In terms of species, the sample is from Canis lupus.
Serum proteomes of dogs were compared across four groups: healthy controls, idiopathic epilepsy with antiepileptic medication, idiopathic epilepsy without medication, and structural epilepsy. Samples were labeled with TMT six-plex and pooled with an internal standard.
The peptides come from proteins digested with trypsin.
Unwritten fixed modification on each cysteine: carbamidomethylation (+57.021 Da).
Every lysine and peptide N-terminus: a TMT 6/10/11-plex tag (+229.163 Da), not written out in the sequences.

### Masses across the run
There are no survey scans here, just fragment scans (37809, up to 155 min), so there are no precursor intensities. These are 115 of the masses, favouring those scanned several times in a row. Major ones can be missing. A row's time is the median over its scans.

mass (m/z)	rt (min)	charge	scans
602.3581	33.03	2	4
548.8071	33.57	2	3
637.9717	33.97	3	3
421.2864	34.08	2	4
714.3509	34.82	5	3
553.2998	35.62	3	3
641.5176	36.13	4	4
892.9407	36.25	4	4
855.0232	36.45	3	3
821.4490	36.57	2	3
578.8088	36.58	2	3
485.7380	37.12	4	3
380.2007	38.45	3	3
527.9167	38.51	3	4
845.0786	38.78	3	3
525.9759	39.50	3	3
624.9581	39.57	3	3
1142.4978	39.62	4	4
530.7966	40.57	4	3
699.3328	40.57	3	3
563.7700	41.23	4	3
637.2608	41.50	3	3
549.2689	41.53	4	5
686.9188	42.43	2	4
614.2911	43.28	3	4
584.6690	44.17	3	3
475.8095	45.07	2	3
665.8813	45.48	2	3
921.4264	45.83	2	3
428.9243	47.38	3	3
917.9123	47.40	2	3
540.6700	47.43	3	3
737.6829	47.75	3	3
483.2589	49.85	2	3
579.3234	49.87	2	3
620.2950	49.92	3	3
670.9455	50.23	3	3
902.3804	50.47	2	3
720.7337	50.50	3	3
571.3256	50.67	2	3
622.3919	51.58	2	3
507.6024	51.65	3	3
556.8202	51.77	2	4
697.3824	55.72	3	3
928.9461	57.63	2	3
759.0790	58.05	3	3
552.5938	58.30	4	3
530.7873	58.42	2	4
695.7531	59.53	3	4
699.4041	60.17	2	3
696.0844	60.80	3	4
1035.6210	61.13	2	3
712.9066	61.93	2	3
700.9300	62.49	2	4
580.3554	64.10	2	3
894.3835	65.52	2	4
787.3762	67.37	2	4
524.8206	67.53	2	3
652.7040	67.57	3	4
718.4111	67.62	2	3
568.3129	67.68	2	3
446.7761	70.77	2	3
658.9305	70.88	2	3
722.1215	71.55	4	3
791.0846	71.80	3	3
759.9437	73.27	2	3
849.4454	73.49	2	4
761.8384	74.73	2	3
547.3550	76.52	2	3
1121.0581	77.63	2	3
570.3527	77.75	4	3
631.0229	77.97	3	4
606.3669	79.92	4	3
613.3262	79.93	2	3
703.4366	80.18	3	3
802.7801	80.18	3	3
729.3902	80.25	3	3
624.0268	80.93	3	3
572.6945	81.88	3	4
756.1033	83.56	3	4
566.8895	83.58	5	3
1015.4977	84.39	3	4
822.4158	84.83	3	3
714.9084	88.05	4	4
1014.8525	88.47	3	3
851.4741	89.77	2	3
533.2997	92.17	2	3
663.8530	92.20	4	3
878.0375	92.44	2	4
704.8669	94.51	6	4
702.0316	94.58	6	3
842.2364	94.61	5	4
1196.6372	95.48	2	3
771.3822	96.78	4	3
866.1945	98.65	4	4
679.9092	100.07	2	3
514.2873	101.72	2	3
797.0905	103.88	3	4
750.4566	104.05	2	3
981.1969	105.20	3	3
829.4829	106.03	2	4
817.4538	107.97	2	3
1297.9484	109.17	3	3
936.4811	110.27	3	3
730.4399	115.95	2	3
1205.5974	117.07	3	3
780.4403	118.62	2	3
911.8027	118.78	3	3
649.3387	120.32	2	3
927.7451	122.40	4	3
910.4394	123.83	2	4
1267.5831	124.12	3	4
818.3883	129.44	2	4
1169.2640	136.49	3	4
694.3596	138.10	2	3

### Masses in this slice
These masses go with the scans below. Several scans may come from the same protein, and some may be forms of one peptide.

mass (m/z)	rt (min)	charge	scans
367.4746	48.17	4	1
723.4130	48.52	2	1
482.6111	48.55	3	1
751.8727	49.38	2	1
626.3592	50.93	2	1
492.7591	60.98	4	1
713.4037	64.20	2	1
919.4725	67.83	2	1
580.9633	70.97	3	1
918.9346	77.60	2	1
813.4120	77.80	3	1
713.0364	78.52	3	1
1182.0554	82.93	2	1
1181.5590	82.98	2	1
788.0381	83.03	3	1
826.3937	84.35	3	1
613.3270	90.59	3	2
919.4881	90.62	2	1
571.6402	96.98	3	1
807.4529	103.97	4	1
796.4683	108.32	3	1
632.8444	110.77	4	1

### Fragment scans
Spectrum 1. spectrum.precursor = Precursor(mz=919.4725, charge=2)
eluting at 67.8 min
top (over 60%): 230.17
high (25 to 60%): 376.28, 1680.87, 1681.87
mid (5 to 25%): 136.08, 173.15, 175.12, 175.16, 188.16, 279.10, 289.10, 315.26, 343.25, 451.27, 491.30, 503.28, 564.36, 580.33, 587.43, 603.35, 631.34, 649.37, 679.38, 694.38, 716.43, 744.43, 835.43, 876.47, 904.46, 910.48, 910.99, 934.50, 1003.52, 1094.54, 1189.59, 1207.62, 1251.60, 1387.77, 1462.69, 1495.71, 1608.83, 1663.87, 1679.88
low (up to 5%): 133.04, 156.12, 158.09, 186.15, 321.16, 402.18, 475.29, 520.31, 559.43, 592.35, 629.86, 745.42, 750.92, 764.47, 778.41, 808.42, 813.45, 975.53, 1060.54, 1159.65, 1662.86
Ions assigned: 133.04 imm. C(cam), 230.17 intact tag, 289.10 CQ internal, 315.26 a1, 343.25 b1, 376.28 y1, 402.18 CQL internal, 475.29 a2, 491.30 y2, 503.28 b2, 592.35 y3, 603.35 a3, 631.34 b3, 649.37 y4, 716.43 a4, 744.43 b4, 778.41 y5, 835.43 y6, 876.47 a5, 904.46 b5, 910.48 parent-H2O++, 934.50 y7, 975.53 a6, 1003.52 b6, 1060.54 b7, 1094.54 y8, 1189.59 b8, 1207.62 y9, 1462.69 b11, 1495.71 y11
Candidate peptides:
#1 LCQLCVGEGTDK (highly likely, 90%)
From: a variant or close relative of Serotransferrin (INHCA, A0A8C0TKF4)

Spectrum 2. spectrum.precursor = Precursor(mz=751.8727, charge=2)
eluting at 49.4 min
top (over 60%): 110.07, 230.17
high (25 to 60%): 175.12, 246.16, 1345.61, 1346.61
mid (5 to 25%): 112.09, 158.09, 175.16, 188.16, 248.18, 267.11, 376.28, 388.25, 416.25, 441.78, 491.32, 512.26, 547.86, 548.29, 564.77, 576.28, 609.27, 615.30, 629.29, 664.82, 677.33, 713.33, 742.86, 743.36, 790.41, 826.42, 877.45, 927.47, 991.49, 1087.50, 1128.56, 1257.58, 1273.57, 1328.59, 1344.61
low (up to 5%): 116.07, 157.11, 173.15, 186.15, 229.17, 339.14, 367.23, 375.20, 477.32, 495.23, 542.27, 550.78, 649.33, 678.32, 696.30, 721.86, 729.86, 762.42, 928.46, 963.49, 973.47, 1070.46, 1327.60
Ions assigned: 110.07 imm. H, 112.09 imm. R-NH3, 157.11 y1-H2O, 158.09 y1-NH3, 175.12 y1, 230.17 intact tag, 246.16 y2, 267.11 HE internal, 339.14 SNH internal, 375.20 y3, 388.25 a1, 416.25 b1, 495.23 y4-NH3, 512.26 y4, 548.29 a2, 564.77 b7++, 576.28 b2, 609.27 y5-NH3, 629.29 b8++, 649.33 a3, 664.82 b9++, 677.33 b3, 696.30 y6-NH3, 713.33 y6, 742.86 parent-H2O++, 743.36 parent-NH3++, 762.42 a4, 790.41 b4, 826.42 y7, 877.45 b5, 927.47 y8, 963.49 a6, 973.47 b6-H2O, 991.49 b6, 1070.46 y9-NH3, 1087.50 y9, 1128.56 b7, 1257.58 b8
Candidate peptides:
#1 WCTISNHEAR (almost certain, 99%)
From: a variant or close relative of Serotransferrin (INHCA, A0A8C0TKF4)

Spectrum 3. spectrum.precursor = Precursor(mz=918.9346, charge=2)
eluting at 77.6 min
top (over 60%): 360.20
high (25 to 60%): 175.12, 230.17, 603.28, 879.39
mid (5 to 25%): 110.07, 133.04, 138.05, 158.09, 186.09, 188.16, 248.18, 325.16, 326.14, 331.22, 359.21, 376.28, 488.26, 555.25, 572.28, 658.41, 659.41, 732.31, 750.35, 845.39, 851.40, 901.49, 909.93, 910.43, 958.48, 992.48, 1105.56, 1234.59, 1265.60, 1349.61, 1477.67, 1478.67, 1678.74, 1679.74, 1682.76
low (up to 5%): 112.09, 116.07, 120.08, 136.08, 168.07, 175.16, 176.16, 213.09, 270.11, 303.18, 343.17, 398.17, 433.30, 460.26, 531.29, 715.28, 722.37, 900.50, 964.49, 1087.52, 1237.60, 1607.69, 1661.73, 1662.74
Ions assigned: 112.09 imm. R-NH3, 120.08 imm. F, 133.04 imm. C(cam), 158.09 y1-NH3, 175.12 y1, 186.09 GQ internal, 213.09 PD internal, 230.17 intact tag, 270.11 PDG internal, 303.18 y2, 331.22 a1, 343.17 y3-NH3, 359.21 b1, 360.20 y3, 398.17 PDGQ internal, 460.26 a2, 488.26 b2, 555.25 y5-NH3, 572.28 y5, 603.28 b3, 715.28 y6-NH3, 732.31 y6, 750.35 b4, 845.39 y7, 851.40 a5, 879.39 b5, 909.93 parent-H2O++, 910.43 parent-NH3++, 958.48 y8, 964.49 a6, 992.48 b6, 1087.52 y9, 1105.56 b7, 1234.59 y10, 1237.60 a8, 1265.60 b8, 1349.61 y11, 1477.67 b10, 1478.67 y12
Candidate peptides:
#1 EEDFELLCPDGQR (almost certain, 99%)
From: a variant or close relative of Serotransferrin (INHCA, A0A8C0TKF4)

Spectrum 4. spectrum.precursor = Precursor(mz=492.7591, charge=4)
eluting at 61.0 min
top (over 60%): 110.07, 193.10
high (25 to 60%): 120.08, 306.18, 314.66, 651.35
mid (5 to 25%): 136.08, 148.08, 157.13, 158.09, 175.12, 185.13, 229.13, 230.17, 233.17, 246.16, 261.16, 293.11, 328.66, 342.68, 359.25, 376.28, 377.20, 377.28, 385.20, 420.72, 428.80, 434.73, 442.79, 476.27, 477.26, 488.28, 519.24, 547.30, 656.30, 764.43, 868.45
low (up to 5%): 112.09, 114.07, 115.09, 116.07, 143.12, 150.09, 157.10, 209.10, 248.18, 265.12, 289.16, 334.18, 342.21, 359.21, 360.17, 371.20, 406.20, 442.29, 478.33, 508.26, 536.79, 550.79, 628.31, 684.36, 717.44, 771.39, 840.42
Ions assigned: 110.07 imm. H, 112.09 imm. R-NH3, 120.08 imm. F, 157.13 LA-CO internal, 158.09 y1-NH3, 175.12 y1, 185.13 LA internal, 209.10 HA internal, 229.13 y2-NH3, 230.17 intact tag, 233.17 LF-CO internal, 246.16 y2, 261.16 LF internal, 328.66 b3++, 342.68 y6++, 359.21 b1, 360.17 y3-NH3, 377.20 y3, 385.20 b4++, 420.72 b5++, 434.73 y8++, 476.27 y4, 477.26 b6++, 508.26 y9++, 519.24 b2, 547.30 y5, 550.79 b7++, 628.31 a3, 656.30 b3, 684.36 y6, 771.39 y7, 840.42 b5, 868.45 y8
Candidate peptides:
#1 ECHLALFPSHAVMAR (almost certain, 99%)
From: a variant or close relative of Serotransferrin (INHCA, A0A8C0TKF4)

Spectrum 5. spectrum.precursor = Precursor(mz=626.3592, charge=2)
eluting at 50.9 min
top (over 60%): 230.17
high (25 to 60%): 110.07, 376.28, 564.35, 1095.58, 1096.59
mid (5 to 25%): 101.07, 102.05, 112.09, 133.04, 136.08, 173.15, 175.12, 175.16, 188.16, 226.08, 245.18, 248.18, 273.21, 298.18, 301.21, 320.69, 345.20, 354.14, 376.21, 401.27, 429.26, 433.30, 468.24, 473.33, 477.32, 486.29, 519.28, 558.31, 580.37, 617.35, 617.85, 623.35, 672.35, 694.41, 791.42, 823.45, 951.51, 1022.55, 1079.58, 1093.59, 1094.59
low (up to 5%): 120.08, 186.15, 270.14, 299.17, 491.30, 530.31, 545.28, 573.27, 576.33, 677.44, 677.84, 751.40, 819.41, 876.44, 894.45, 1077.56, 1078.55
Ions assigned: 101.07 imm. Q, 102.05 imm. E, 120.08 imm. F, 230.17 intact tag, 273.21 a1, 301.21 b1, 376.28 y1, 401.27 a2, 429.26 b2, 433.30 y2, 530.31 a3, 558.31 b3, 580.37 y3, 617.35 parent-H2O++, 617.85 parent-NH3++, 672.35 b4, 694.41 y4, 791.42 a5, 819.41 b5, 823.45 y5, 876.44 b6, 951.51 y6
Candidate peptides:
#1 AQENFGK (almost certain, 99%)
From: a variant or close relative of Serotransferrin (INHCA, A0A8C0TKF4)

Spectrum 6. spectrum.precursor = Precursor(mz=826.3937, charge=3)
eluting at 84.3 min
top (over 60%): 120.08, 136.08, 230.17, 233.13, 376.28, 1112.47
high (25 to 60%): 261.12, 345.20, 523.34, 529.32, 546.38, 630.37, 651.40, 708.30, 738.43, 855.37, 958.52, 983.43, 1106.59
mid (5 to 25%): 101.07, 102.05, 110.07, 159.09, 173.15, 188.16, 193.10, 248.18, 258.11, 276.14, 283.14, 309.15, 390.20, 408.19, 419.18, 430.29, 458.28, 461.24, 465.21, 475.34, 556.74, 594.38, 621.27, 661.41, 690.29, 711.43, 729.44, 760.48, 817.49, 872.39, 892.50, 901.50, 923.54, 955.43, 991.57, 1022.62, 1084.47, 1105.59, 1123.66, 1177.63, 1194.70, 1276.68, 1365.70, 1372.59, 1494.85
Ions assigned: 101.07 imm. Q, 102.05 imm. E, 120.08 imm. F, 136.08 imm. Y, 230.17 intact tag, 233.13 PY-CO internal, 258.11 QE internal, 261.12 PY internal, 276.14 FQ internal, 376.28 y1, 390.20 b1, 408.19 PYF internal, 461.24 b2, 465.21 PYFG internal, 523.34 y2, 594.38 y3, 621.27 b3, 651.40 y4, 690.29 b4-H2O, 708.30 b4, 738.43 y5, 855.37 b5, 901.50 y6, 955.43 a6, 958.52 y7, 983.43 b6, 1084.47 a7, 1105.59 y8, 1112.47 b7, 1365.70 y10, 1372.59 b9
Candidate peptides:
#1 CACSFQEPYFGYSGAFK (almost certain, 99%)
From: a variant or close relative of Serotransferrin (INHCA, A0A8C0TKF4)
Likely also present: DLATVYVDAVK/2 at m/z 826.49, with 458.28 b2, 475.34 y2, 529.32 b3, 546.38 y3, 630.37 b4, 661.41 y4, 729.44 b5, 760.48 y5, 892.50 b6, 923.54 y6, 991.57 b7, 1106.59 b8, 1123.66 y8, 1177.63 b9, 1194.70 y9

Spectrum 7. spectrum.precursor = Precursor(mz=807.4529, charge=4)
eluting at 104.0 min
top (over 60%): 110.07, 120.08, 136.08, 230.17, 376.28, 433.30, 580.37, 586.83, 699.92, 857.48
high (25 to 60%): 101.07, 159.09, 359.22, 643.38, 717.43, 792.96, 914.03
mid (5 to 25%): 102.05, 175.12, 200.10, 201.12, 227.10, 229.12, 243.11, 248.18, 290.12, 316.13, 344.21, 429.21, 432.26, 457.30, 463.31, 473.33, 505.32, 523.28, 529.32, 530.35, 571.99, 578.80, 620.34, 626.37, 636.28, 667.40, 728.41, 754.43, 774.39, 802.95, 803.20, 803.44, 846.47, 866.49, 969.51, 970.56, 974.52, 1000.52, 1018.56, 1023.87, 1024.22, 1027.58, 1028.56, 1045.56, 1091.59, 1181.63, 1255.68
Ions assigned: 101.07 imm. Q, 102.05 imm. E, 110.07 imm. H, 120.08 imm. F, 159.09 imm. W, 200.10 QA internal, 201.12 DL-CO internal, 229.12 DL internal, 230.17 intact tag, 243.11 NQ internal, 316.13 WE internal, 344.21 b1, 359.22 y4++, 376.28 y1, 429.21 IWE internal, 433.30 y2, 457.30 b2, 523.28 y7++, 529.32 b6++, 578.80 y8-NH3++, 580.37 y3, 586.83 b7++, 643.38 b8++, 699.92 b9++, 717.43 y4, 792.96 b10++, 802.95 parent-H2O++++, 803.20 parent-NH3++++, 846.47 y5, 857.48 b11++, 914.03 b12++, 970.56 b13++, 974.52 y6, 1027.58 b14++, 1045.56 y7, 1255.68 b18++
Candidate peptides:
#1 NIGGKEDLIWELLNQAQEHFGK (almost certain, 99%)
From: a variant or close relative of Serotransferrin (INHCA, A0A8C0TKF4)

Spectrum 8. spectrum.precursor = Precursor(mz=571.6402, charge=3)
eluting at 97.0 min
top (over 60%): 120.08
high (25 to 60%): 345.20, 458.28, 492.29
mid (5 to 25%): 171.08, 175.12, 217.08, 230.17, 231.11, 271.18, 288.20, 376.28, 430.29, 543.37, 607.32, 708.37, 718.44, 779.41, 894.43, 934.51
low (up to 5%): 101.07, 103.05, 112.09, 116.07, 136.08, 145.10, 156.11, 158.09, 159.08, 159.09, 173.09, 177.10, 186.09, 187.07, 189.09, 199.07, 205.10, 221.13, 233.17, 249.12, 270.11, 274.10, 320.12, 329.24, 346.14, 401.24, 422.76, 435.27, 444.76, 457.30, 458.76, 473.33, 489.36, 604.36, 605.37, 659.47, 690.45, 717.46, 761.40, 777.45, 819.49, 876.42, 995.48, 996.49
Ions assigned: 112.09 imm. R-NH3, 120.08 imm. F, 145.10 AT-CO internal, 158.09 y1-NH3, 159.08 DA-CO internal, 173.09 AT internal, 175.12 y1, 177.10 GF-CO internal, 187.07 DA internal, 189.09 TD-CO internal, 199.07 TD-H2O internal, 205.10 GF internal, 217.08 TD internal, 221.13 FT-CO internal, 230.17 intact tag, 231.11 FT-H2O internal, 249.12 FT internal, 271.18 y2-NH3, 274.10 TDG internal, 288.20 y2, 320.12 DGF internal, 345.20 b1, 430.29 a2, 435.27 y3, 458.28 b2, 492.29 y4, 543.37 a3, 607.32 y5, 708.37 y6, 718.44 b4, 761.40 y7-H2O, 779.41 y7, 876.42 y8-H2O, 894.43 y8, 934.51 b6, 995.48 y9
Candidate peptides:
#1 DLLFTDATDGFLR (almost certain, 99%)
From: a variant or close relative of Serotransferrin (INHCA, A0A8C0TKF4)

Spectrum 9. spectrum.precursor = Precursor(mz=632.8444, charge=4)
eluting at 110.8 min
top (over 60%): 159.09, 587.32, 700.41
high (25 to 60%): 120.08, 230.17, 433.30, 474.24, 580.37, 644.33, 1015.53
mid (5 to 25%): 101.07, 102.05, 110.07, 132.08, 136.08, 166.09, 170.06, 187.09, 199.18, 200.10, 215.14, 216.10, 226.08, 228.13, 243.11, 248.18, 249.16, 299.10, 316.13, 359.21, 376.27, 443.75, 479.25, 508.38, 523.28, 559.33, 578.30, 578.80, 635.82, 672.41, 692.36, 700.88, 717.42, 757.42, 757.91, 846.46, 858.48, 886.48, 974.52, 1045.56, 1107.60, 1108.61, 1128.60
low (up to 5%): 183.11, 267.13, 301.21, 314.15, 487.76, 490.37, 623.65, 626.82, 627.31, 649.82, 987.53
Compared with scan 7, the neutral mass is about 698.43 Da lighter. Recurring here: scan 7's y1, y2, y3, y4, y5, y6, y7 and y7++.
Ions assigned: 101.07 imm. Q, 102.05 imm. E, 110.07 imm. H, 120.08 imm. F, 159.09 imm. W, 200.10 QA internal, 228.13 LN internal, 230.17 intact tag, 243.11 NQ internal, 314.15 NQA internal, 316.13 WE internal, 359.21 b1, 376.27 y1, 433.30 y2, 474.24 b2, 479.25 y6-NH3++, 487.76 y6++, 523.28 y7++, 559.33 a3, 578.30 y8-H2O++, 578.80 y8-NH3++, 580.37 y3, 587.32 b3, 635.82 y9-NH3++, 644.33 y9++, 672.41 a4, 692.36 y10-NH3++, 700.41 b4, 700.88 y10++, 717.42 y4, 757.42 y11++, 846.46 y5, 886.48 b5, 974.52 y6, 987.53 a6, 1015.53 b6, 1045.56 y7, 1128.60 b7
Candidate peptides:
#1 EDLIWELLNQAQEHFGK (almost certain, 99%)
From: a variant or close relative of Serotransferrin (INHCA, A0A8C0TKF4)

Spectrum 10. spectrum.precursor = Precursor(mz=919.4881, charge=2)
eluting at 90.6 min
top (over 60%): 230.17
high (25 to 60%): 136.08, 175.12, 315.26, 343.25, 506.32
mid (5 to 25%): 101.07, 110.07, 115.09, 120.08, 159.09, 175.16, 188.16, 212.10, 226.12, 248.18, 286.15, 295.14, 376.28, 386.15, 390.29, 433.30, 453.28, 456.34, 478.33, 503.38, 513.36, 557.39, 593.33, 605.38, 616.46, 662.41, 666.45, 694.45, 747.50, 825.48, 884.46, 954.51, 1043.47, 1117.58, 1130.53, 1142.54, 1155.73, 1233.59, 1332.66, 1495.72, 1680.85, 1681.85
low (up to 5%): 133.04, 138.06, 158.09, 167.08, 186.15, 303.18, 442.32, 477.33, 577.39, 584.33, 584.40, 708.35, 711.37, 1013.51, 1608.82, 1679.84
Ions assigned: 101.07 imm. Q, 120.08 imm. F, 136.08 imm. Y, 158.09 y1-NH3, 175.12 y1, 230.17 intact tag, 286.15 y2-NH3, 303.18 y2, 315.26 a1, 343.25 b1, 478.33 a2, 506.32 b2, 577.39 a3, 605.38 b3, 662.41 b4, 825.48 b5, 884.46 y7, 954.51 b6, 1013.51 y8, 1117.58 b7, 1233.59 y10, 1332.66 y11, 1495.72 y12
Candidate peptides:
#1 LYVGYEYFSAIQR (almost certain, 99%)
From: a variant or close relative of Serotransferrin (INHCA, A0A8C0TKF4)

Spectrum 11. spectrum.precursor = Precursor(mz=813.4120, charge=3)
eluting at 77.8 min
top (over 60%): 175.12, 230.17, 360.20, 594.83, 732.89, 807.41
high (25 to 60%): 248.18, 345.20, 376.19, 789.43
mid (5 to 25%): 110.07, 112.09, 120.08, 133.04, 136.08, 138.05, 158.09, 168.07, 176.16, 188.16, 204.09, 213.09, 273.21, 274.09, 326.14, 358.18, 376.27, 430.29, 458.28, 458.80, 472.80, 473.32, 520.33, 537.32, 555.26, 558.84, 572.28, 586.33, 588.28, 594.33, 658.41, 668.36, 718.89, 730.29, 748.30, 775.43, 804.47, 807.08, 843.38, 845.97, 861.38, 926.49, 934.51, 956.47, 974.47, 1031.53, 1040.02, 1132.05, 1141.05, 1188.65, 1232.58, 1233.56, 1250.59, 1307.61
Ions assigned: 112.09 imm. R-NH3, 120.08 imm. F, 133.04 imm. C(cam), 158.09 y1-NH3, 175.12 y1, 230.17 intact tag, 345.20 b1, 360.20 y3, 430.29 a2, 458.28 b2, 472.80 b4++, 537.32 b5++, 588.28 y5, 594.83 b6++, 668.36 b7++, 730.29 y6-H2O, 732.89 b8++, 748.30 y6, 789.43 b9++, 807.41 parent-H2O+++, 843.38 y7-H2O, 845.97 b10++, 861.38 y7, 956.47 y8-H2O, 974.47 y8, 1040.02 b13++, 1188.65 b6, 1232.58 y10-H2O, 1233.56 y10-NH3, 1250.59 y10
Candidate peptides:
#1 DLKEEDFELLCP[Oxidation]DGQR (more likely than not, 70%)
From: a variant or close relative of Serotransferrin (INHCA, A0A8C0TKF4), if the peptide is right

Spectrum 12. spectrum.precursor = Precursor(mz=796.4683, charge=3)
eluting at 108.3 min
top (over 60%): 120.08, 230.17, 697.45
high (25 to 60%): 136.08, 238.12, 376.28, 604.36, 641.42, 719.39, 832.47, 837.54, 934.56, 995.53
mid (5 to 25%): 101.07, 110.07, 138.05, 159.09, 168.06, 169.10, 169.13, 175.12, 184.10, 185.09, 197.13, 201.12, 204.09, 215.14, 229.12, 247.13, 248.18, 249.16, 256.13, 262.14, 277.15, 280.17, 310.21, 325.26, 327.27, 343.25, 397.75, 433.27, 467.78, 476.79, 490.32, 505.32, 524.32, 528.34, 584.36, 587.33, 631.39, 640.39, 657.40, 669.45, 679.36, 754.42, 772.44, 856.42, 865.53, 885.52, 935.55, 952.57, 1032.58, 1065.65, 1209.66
Ions assigned: 136.08 imm. Y, 230.17 intact tag, 238.12 PAS-H2O internal, 256.13 PAS internal, 343.25 b1, 376.28 y1, 490.32 y2, 584.36 b4, 587.33 y3-NH3, 604.36 y3, 669.45 a5, 697.45 b5, 719.39 y4, 832.47 y5, 837.54 a7, 865.53 b7, 934.56 b8-H2O, 952.57 b8, 995.53 y6, 1065.65 b9, 1209.66 y8
Candidate peptides:
#1 LPSGLPASLLTLYLDNNK (almost certain, 99%)
From: Lumican (LUM, A0A8C0SV20)

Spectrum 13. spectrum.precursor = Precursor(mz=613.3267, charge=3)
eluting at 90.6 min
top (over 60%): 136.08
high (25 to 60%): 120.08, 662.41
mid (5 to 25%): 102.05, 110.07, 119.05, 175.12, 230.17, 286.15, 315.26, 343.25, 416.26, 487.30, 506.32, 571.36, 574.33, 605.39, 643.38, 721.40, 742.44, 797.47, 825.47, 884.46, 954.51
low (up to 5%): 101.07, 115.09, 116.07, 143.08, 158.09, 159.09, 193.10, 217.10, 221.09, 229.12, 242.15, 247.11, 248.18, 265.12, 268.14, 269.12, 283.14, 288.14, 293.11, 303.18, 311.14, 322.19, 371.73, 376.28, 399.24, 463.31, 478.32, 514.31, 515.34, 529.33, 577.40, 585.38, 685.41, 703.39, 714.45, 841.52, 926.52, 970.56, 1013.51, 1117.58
Same neutral mass as scan 10, in a different charge state and at about the same time. The peaks in common include that scan's b4, b5, b6, b7, y1, y2, y7 and y8.
Ions assigned: 101.07 imm. Q, 102.05 imm. E, 120.08 imm. F, 136.08 imm. Y, 158.09 y1-NH3, 175.12 y1, 193.10 GY-CO internal, 221.09 GY internal, 230.17 intact tag, 242.15 IQ internal, 265.12 YE-CO internal, 283.14 YF-CO internal, 286.15 y2-NH3, 293.11 YE internal, 303.18 y2, 311.14 YF internal, 315.26 a1, 343.25 b1, 399.24 y3-NH3, 416.26 y3, 478.32 a2, 487.30 y4, 506.32 b2, 574.33 y5, 577.40 a3, 605.39 b3, 662.41 b4, 703.39 y6-H2O, 721.40 y6, 797.47 a5, 825.47 b5, 884.46 y7, 926.52 a6, 954.51 b6, 1013.51 y8, 1117.58 b7
Candidate peptides:
#1 LYVGYEYFSAIQR (almost certain, 99%)
From: a variant or close relative of Serotransferrin (INHCA, A0A8C0TKF4)

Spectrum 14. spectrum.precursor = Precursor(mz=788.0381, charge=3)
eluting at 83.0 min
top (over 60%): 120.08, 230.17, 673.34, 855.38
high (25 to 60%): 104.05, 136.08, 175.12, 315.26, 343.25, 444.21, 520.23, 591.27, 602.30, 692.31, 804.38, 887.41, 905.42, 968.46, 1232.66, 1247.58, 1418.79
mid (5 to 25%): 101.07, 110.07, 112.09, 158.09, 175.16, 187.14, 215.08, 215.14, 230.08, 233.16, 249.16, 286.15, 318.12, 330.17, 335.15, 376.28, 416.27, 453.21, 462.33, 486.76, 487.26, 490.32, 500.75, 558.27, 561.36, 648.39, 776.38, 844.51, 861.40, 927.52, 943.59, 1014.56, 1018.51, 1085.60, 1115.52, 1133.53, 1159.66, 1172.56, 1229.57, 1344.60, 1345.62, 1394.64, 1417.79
Ions assigned: 101.07 imm. Q, 104.05 imm. M, 112.09 imm. R-NH3, 120.08 imm. F, 136.08 imm. Y, 158.09 y1-NH3, 175.12 y1, 187.14 TL-CO internal, 215.14 TL internal, 230.08 DGG internal, 230.17 intact tag, 318.12 y2-NH3, 330.17 TLD internal, 335.15 y2, 520.23 y4, 558.27 y9++, 591.27 y5, 602.30 b4, 673.34 b5, 692.31 y6, 776.38 a6, 804.38 b6, 855.38 y7, 887.41 b7-H2O, 905.42 b7, 968.46 y8, 1018.51 b8, 1115.52 y9, 1133.53 b9, 1172.56 y10, 1229.57 y11, 1247.58 b11, 1344.60 y12, 1394.64 b12
Candidate peptides:
#1 GEADAMTLDGGFIYTAGQCR (almost certain, 99%)
From: a variant or close relative of Serotransferrin (INHCA, A0A8C0TKF4)
Likely also present: LFASPVVSELQR/2 at m/z 787.96, with 490.32 b2, 561.36 b3, 648.39 b4, 844.51 b6, 927.52 y8, 1014.56 y9, 1085.60 y10, 1159.66 b9, 1232.66 y11

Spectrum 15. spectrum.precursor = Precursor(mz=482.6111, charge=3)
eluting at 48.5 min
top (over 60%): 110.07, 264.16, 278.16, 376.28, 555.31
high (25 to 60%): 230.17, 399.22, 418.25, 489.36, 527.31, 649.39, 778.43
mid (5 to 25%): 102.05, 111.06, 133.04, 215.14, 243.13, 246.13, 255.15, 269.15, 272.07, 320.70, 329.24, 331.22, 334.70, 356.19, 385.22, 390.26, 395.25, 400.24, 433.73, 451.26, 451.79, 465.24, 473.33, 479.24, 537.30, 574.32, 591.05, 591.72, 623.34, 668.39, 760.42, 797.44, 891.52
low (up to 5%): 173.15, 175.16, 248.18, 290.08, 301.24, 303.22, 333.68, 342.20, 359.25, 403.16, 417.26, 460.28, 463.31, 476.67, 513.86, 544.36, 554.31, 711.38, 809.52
Ions assigned: 102.05 imm. E, 110.07 imm. H, 133.04 imm. C(cam), 215.14 LE-CO internal, 230.17 intact tag, 243.13 LE internal, 269.15 b3-H2O++, 272.07 EC-H2O internal, 278.16 b3++, 290.08 EC internal, 303.22 a1, 331.22 b1, 334.70 b4++, 359.25 y1-NH3, 376.28 y1, 390.26 a2, 399.22 b5++, 400.24 b2-H2O, 403.16 LEC internal, 418.25 b2, 479.24 b6++, 489.36 y2, 527.31 a3, 537.30 b3-H2O, 555.31 b3, 649.39 y3, 668.39 b4, 760.42 y4-H2O, 778.43 y4, 797.44 b5, 891.52 y5
Candidate peptides:
#1 TSHLECIK (almost certain, 99%)
From: a variant or close relative of Serotransferrin (INHCA, A0A8C0TKF4)

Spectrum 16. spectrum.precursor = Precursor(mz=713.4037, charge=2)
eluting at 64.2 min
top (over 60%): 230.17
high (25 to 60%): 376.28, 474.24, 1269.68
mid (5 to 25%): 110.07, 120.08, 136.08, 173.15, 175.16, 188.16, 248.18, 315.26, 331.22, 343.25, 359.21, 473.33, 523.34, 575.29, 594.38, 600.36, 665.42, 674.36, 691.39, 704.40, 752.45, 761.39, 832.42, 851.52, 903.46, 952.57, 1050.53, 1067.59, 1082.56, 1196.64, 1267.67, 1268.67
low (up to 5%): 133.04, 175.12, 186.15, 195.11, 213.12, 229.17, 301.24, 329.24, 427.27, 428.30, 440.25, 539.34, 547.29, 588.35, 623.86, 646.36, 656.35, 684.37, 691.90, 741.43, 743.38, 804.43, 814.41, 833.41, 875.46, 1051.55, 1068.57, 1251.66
Ions assigned: 120.08 imm. F, 230.17 intact tag, 331.22 a1, 359.21 b1, 376.28 y1, 474.24 b2, 523.34 y2, 547.29 a3, 575.29 b3, 594.38 y3, 646.36 a4, 656.35 b4-H2O, 665.42 y4, 674.36 b4, 704.40 parent-H2O++, 743.38 b5-H2O, 752.45 y5, 761.39 b5, 804.43 a6, 814.41 b6-H2O, 832.42 b6, 851.52 y6, 903.46 b7, 952.57 y7, 1050.53 b8, 1067.59 y8
Candidate peptides:
#1 EDTVSAAFK (almost certain, 99%)
From: Lumican (LUM, A0A8C0SV20)

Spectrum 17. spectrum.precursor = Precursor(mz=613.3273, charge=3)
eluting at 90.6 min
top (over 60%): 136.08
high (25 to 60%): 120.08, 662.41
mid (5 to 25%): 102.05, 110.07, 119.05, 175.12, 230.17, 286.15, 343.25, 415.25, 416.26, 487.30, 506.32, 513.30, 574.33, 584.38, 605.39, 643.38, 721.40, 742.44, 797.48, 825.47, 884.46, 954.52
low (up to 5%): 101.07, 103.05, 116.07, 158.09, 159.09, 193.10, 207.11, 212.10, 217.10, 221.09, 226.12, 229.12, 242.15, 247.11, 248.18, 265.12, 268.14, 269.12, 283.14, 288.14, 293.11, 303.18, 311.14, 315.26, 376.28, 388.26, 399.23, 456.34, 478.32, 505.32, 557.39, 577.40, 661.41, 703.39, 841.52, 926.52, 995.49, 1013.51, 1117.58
The same neutral mass as scan 10, in a different charge state and at about the same time. Recurring here: that scan's b4, b5, b6, b7, y1, y2, y7 and y8.
Ions assigned: 101.07 imm. Q, 102.05 imm. E, 120.08 imm. F, 136.08 imm. Y, 158.09 y1-NH3, 175.12 y1, 193.10 GY-CO internal, 221.09 GY internal, 230.17 intact tag, 242.15 IQ internal, 265.12 YE-CO internal, 283.14 YF-CO internal, 286.15 y2-NH3, 293.11 YE internal, 303.18 y2, 311.14 YF internal, 315.26 a1, 343.25 b1, 399.23 y3-NH3, 478.32 a2, 487.30 y4, 506.32 b2, 574.33 y5, 577.40 a3, 605.39 b3, 662.41 b4, 703.39 y6-H2O, 721.40 y6, 797.48 a5, 825.47 b5, 884.46 y7, 926.52 a6, 954.52 b6, 995.49 y8-H2O, 1013.51 y8, 1117.58 b7
Candidate peptides:
#1 LYVGYEYFSAIQR (almost certain, 99%)
From: a variant or close relative of Serotransferrin (INHCA, A0A8C0TKF4)

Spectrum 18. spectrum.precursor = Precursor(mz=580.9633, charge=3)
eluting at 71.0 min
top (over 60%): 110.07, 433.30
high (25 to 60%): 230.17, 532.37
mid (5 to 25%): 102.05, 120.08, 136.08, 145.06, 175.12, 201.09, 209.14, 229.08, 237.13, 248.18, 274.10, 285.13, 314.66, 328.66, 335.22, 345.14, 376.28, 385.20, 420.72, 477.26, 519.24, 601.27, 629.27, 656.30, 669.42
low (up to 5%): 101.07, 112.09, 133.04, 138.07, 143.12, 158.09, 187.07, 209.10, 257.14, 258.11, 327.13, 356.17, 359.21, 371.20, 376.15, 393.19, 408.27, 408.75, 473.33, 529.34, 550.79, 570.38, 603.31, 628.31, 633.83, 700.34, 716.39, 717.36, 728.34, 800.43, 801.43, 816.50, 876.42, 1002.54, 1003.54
Ions assigned: 102.05 imm. E, 110.07 imm. H, 120.08 imm. F, 133.04 imm. C(cam), 230.17 intact tag, 328.66 b3++, 359.21 b1, 385.20 b4++, 393.19 PSHA internal, 420.72 b5++, 477.26 b6++, 519.24 b2, 550.79 b7++, 628.31 a3, 633.83 b9-H2O++, 656.30 b3
Candidate peptides:
#1 ECHLALFPSHAVM (less likely, 30%)
From: a variant or close relative of Serotransferrin (INHCA, A0A8C0TKF4), if the peptide is right

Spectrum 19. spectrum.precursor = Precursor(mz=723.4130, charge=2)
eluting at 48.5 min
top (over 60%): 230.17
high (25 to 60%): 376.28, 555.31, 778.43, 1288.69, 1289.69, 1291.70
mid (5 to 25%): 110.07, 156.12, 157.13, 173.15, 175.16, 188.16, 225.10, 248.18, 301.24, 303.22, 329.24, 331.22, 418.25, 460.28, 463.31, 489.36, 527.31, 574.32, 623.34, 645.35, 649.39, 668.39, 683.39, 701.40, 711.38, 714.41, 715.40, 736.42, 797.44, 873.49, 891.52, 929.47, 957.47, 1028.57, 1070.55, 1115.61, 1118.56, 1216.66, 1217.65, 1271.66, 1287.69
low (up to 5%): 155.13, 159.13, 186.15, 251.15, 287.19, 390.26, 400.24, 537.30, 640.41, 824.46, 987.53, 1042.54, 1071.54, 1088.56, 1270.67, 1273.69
The same neutral mass as scan 15, at another charge and at about the same time. Shared peaks include scan 15's b3, b4, b5, y1, y2, y3, y4 and y5.
Ions assigned: 110.07 imm. H, 225.10 SH internal, 230.17 intact tag, 251.15 HL internal, 303.22 a1, 331.22 b1, 376.28 y1, 390.26 a2, 400.24 b2-H2O, 418.25 b2, 489.36 y2, 527.31 a3, 537.30 b3-H2O, 555.31 b3, 649.39 y3, 668.39 b4, 714.41 parent-H2O++, 778.43 y4, 797.44 b5, 891.52 y5, 929.47 a6, 957.47 b6, 1028.57 y6, 1070.55 b7, 1115.61 y7
Candidate peptides:
#1 TSHLECIK (almost certain, 99%)
From: a variant or close relative of Serotransferrin (INHCA, A0A8C0TKF4)
Likely also present: VMNHICSK/2 at m/z 723.90, with 460.28 b2, 463.31 y2, 574.32 b3, 623.34 y3, 711.38 b4, 736.42 y4, 824.46 b5, 873.49 y5, 987.53 y6, 1118.56 y7

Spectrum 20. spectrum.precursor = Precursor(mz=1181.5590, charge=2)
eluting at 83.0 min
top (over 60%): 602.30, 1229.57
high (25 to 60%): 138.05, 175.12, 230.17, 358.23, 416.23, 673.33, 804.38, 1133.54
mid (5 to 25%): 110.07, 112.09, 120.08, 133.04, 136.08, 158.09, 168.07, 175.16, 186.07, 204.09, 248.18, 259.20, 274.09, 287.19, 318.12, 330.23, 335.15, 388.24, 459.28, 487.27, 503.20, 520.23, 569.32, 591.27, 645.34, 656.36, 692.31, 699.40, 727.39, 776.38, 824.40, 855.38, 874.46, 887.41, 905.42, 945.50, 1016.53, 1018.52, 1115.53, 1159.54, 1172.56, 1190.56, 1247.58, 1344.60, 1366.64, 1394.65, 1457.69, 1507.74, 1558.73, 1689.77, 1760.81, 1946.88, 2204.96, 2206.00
The same neutral mass as scan 14, at another charge and at about the same time. Recurring here: that scan's y4, y5, y6, y7, y9, y10, y11 and y12.
Ions assigned: 112.09 imm. R-NH3, 120.08 imm. F, 133.04 imm. C(cam), 136.08 imm. Y, 158.09 y1-NH3, 175.12 y1, 230.17 intact tag, 259.20 a1, 287.19 b1, 318.12 y2-NH3, 335.15 y2, 388.24 a2, 416.23 b2, 459.28 a3, 487.27 b3, 503.20 y4-NH3, 520.23 y4, 591.27 y5, 602.30 b4, 645.34 a5, 673.33 b5, 692.31 y6, 776.38 a6, 804.38 b6, 855.38 y7, 887.41 b7-H2O, 905.42 b7, 1115.53 y9, 1133.54 b9, 1172.56 y10, 1190.56 b10, 1229.57 y11, 1247.58 b11, 1344.60 y12, 1366.64 a12, 1394.65 b12, 1457.69 y13, 1507.74 b13, 1558.73 y14, 1689.77 y15, 1760.81 y16, 1946.88 y18
Candidate peptides:
#1 GEADAMTLDGGFIYTAGQCR (almost certain, 99%)
From: a variant or close relative of Serotransferrin (INHCA, A0A8C0TKF4)

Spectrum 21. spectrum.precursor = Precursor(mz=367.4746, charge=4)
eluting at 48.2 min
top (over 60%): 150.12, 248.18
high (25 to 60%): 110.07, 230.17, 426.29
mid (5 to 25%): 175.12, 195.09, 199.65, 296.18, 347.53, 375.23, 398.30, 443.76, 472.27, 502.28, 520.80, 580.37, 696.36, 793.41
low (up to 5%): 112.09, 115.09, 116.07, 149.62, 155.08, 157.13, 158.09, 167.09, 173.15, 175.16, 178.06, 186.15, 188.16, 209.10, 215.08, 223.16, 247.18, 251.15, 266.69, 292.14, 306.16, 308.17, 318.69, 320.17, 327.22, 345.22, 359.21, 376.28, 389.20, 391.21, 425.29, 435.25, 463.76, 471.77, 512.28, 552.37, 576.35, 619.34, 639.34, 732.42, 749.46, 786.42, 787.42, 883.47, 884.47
Ions assigned: no assignments
Candidate peptides: none found

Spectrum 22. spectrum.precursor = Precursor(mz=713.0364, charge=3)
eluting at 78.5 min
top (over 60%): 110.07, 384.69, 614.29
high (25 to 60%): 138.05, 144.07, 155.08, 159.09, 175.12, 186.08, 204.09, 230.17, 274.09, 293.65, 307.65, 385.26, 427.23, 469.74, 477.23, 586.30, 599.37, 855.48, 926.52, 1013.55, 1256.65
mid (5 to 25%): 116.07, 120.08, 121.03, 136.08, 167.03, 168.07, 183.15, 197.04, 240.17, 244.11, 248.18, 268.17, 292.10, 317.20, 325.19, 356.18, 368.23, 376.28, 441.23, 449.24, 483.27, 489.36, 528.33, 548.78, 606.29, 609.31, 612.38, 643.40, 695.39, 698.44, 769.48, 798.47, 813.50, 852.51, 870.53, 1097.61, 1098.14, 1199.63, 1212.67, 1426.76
Ions assigned: 110.07 imm. H, 155.08 PG internal, 159.09 imm. W, 175.12 y1, 230.17 intact tag, 244.11 GW internal, 268.17 PGL internal, 307.65 b3++, 317.20 b1, 325.19 NIP internal, 356.18 b4++, 368.23 y3-NH3, 384.69 b5++, 385.26 y3, 441.23 b6++, 449.24 a2, 469.74 b7++, 477.23 b2, 586.30 a3, 606.29 b9++, 612.38 y5, 614.29 b3, 798.47 y6, 855.48 y7, 926.52 y8, 1013.55 y9, 1199.63 y10, 1256.65 y11, 1426.76 y13
Candidate peptides:
#1 SCHPGLGWSAGWNIPIR (almost certain, 99%)
From: a variant or close relative of Serotransferrin (INHCA, A0A8C0TKF4)

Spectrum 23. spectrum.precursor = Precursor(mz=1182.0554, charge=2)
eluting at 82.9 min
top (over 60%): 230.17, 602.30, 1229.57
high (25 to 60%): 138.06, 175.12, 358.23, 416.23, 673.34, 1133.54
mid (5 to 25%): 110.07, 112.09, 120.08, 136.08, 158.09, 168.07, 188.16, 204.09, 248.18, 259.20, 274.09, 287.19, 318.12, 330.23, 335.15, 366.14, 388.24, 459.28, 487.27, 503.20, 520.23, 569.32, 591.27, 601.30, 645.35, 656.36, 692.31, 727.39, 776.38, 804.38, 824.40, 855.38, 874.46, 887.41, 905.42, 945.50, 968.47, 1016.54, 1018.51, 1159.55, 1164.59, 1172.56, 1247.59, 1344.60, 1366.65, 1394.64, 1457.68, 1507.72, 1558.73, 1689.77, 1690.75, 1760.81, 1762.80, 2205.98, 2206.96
Ions assigned: 112.09 imm. R-NH3, 120.08 imm. F, 136.08 imm. Y, 158.09 y1-NH3, 175.12 y1, 230.17 intact tag, 259.20 a1, 287.19 b1, 318.12 y2-NH3, 335.15 y2, 388.24 a2, 416.23 b2, 459.28 a3, 487.27 b3, 503.20 y4-NH3, 520.23 y4, 591.27 y5, 602.30 b4, 673.34 b5, 692.31 y6, 776.38 a6, 804.38 b6, 855.38 y7, 887.41 b7-H2O, 905.42 b7, 968.47 y8, 1018.51 b8, 1133.54 b9, 1172.56 y10, 1229.57 y11, 1247.59 b11, 1344.60 y12, 1366.65 a12, 1394.64 b12, 1457.68 y13, 1507.72 b13, 1558.73 y14, 1689.77 y15, 1760.81 y16
Candidate peptides:
#1 GEADAMTLDGGFIYTAGQCR picked at isotope +1 (almost certain, 99%)
From: a variant or close relative of Serotransferrin (INHCA, A0A8C0TKF4)

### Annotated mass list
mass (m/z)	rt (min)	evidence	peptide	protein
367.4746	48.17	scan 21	unknown	-
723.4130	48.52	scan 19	TSHLECIK	a variant or close relative of INHCA
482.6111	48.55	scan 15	TSHLECIK	a variant or close relative of INHCA
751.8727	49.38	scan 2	WCTISNHEAR	a variant or close relative of INHCA
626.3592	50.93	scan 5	AQENFGK	a variant or close relative of INHCA
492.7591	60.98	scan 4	ECHLALFPSHAVMAR	a variant or close relative of INHCA
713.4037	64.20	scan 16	EDTVSAAFK	LUM
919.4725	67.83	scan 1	LCQLCVGEGTDK	a variant or close relative of INHCA
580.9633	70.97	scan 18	ECHLALFPSHAVM (only a guess)	a variant or close relative of INHCA, if the peptide is right
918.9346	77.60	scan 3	EEDFELLCPDGQR	a variant or close relative of INHCA
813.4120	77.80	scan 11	DLKEEDFELLCP[Oxidation]DGQR (uncertain)	a variant or close relative of INHCA, if the peptide is right
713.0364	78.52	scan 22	SCHPGLGWSAGWNIPIR	a variant or close relative of INHCA
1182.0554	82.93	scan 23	GEADAMTLDGGFIYTAGQCR picked at isotope +1	a variant or close relative of INHCA
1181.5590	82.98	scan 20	GEADAMTLDGGFIYTAGQCR	a variant or close relative of INHCA
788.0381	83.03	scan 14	GEADAMTLDGGFIYTAGQCR	a variant or close relative of INHCA
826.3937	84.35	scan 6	CACSFQEPYFGYSGAFK	a variant or close relative of INHCA
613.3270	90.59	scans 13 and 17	LYVGYEYFSAIQR	a variant or close relative of INHCA
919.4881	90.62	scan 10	LYVGYEYFSAIQR	a variant or close relative of INHCA
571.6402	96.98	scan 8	DLLFTDATDGFLR	a variant or close relative of INHCA
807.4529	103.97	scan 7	NIGGKEDLIWELLNQAQEHFGK	a variant or close relative of INHCA
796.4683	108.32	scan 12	LPSGLPASLLTLYLDNNK	LUM
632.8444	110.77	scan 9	EDLIWELLNQAQEHFGK	a variant or close relative of INHCA

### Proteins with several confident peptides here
- Scans 1, 2, 3, 4, 5, 6, 7, 8, 9, 10, 13, 14, 15, 17, 19, 20, 22 and 23: 13 peptides of Serotransferrin (INHCA, A0A8C0TKF4) or of its close relatives. Scans 11 and 18 may belong here too.
- Scans 12 and 16: 2 peptides of Lumican (LUM, A0A8C0SV20). These scans cover residues 173-181 and 199-216 of its 338 residues.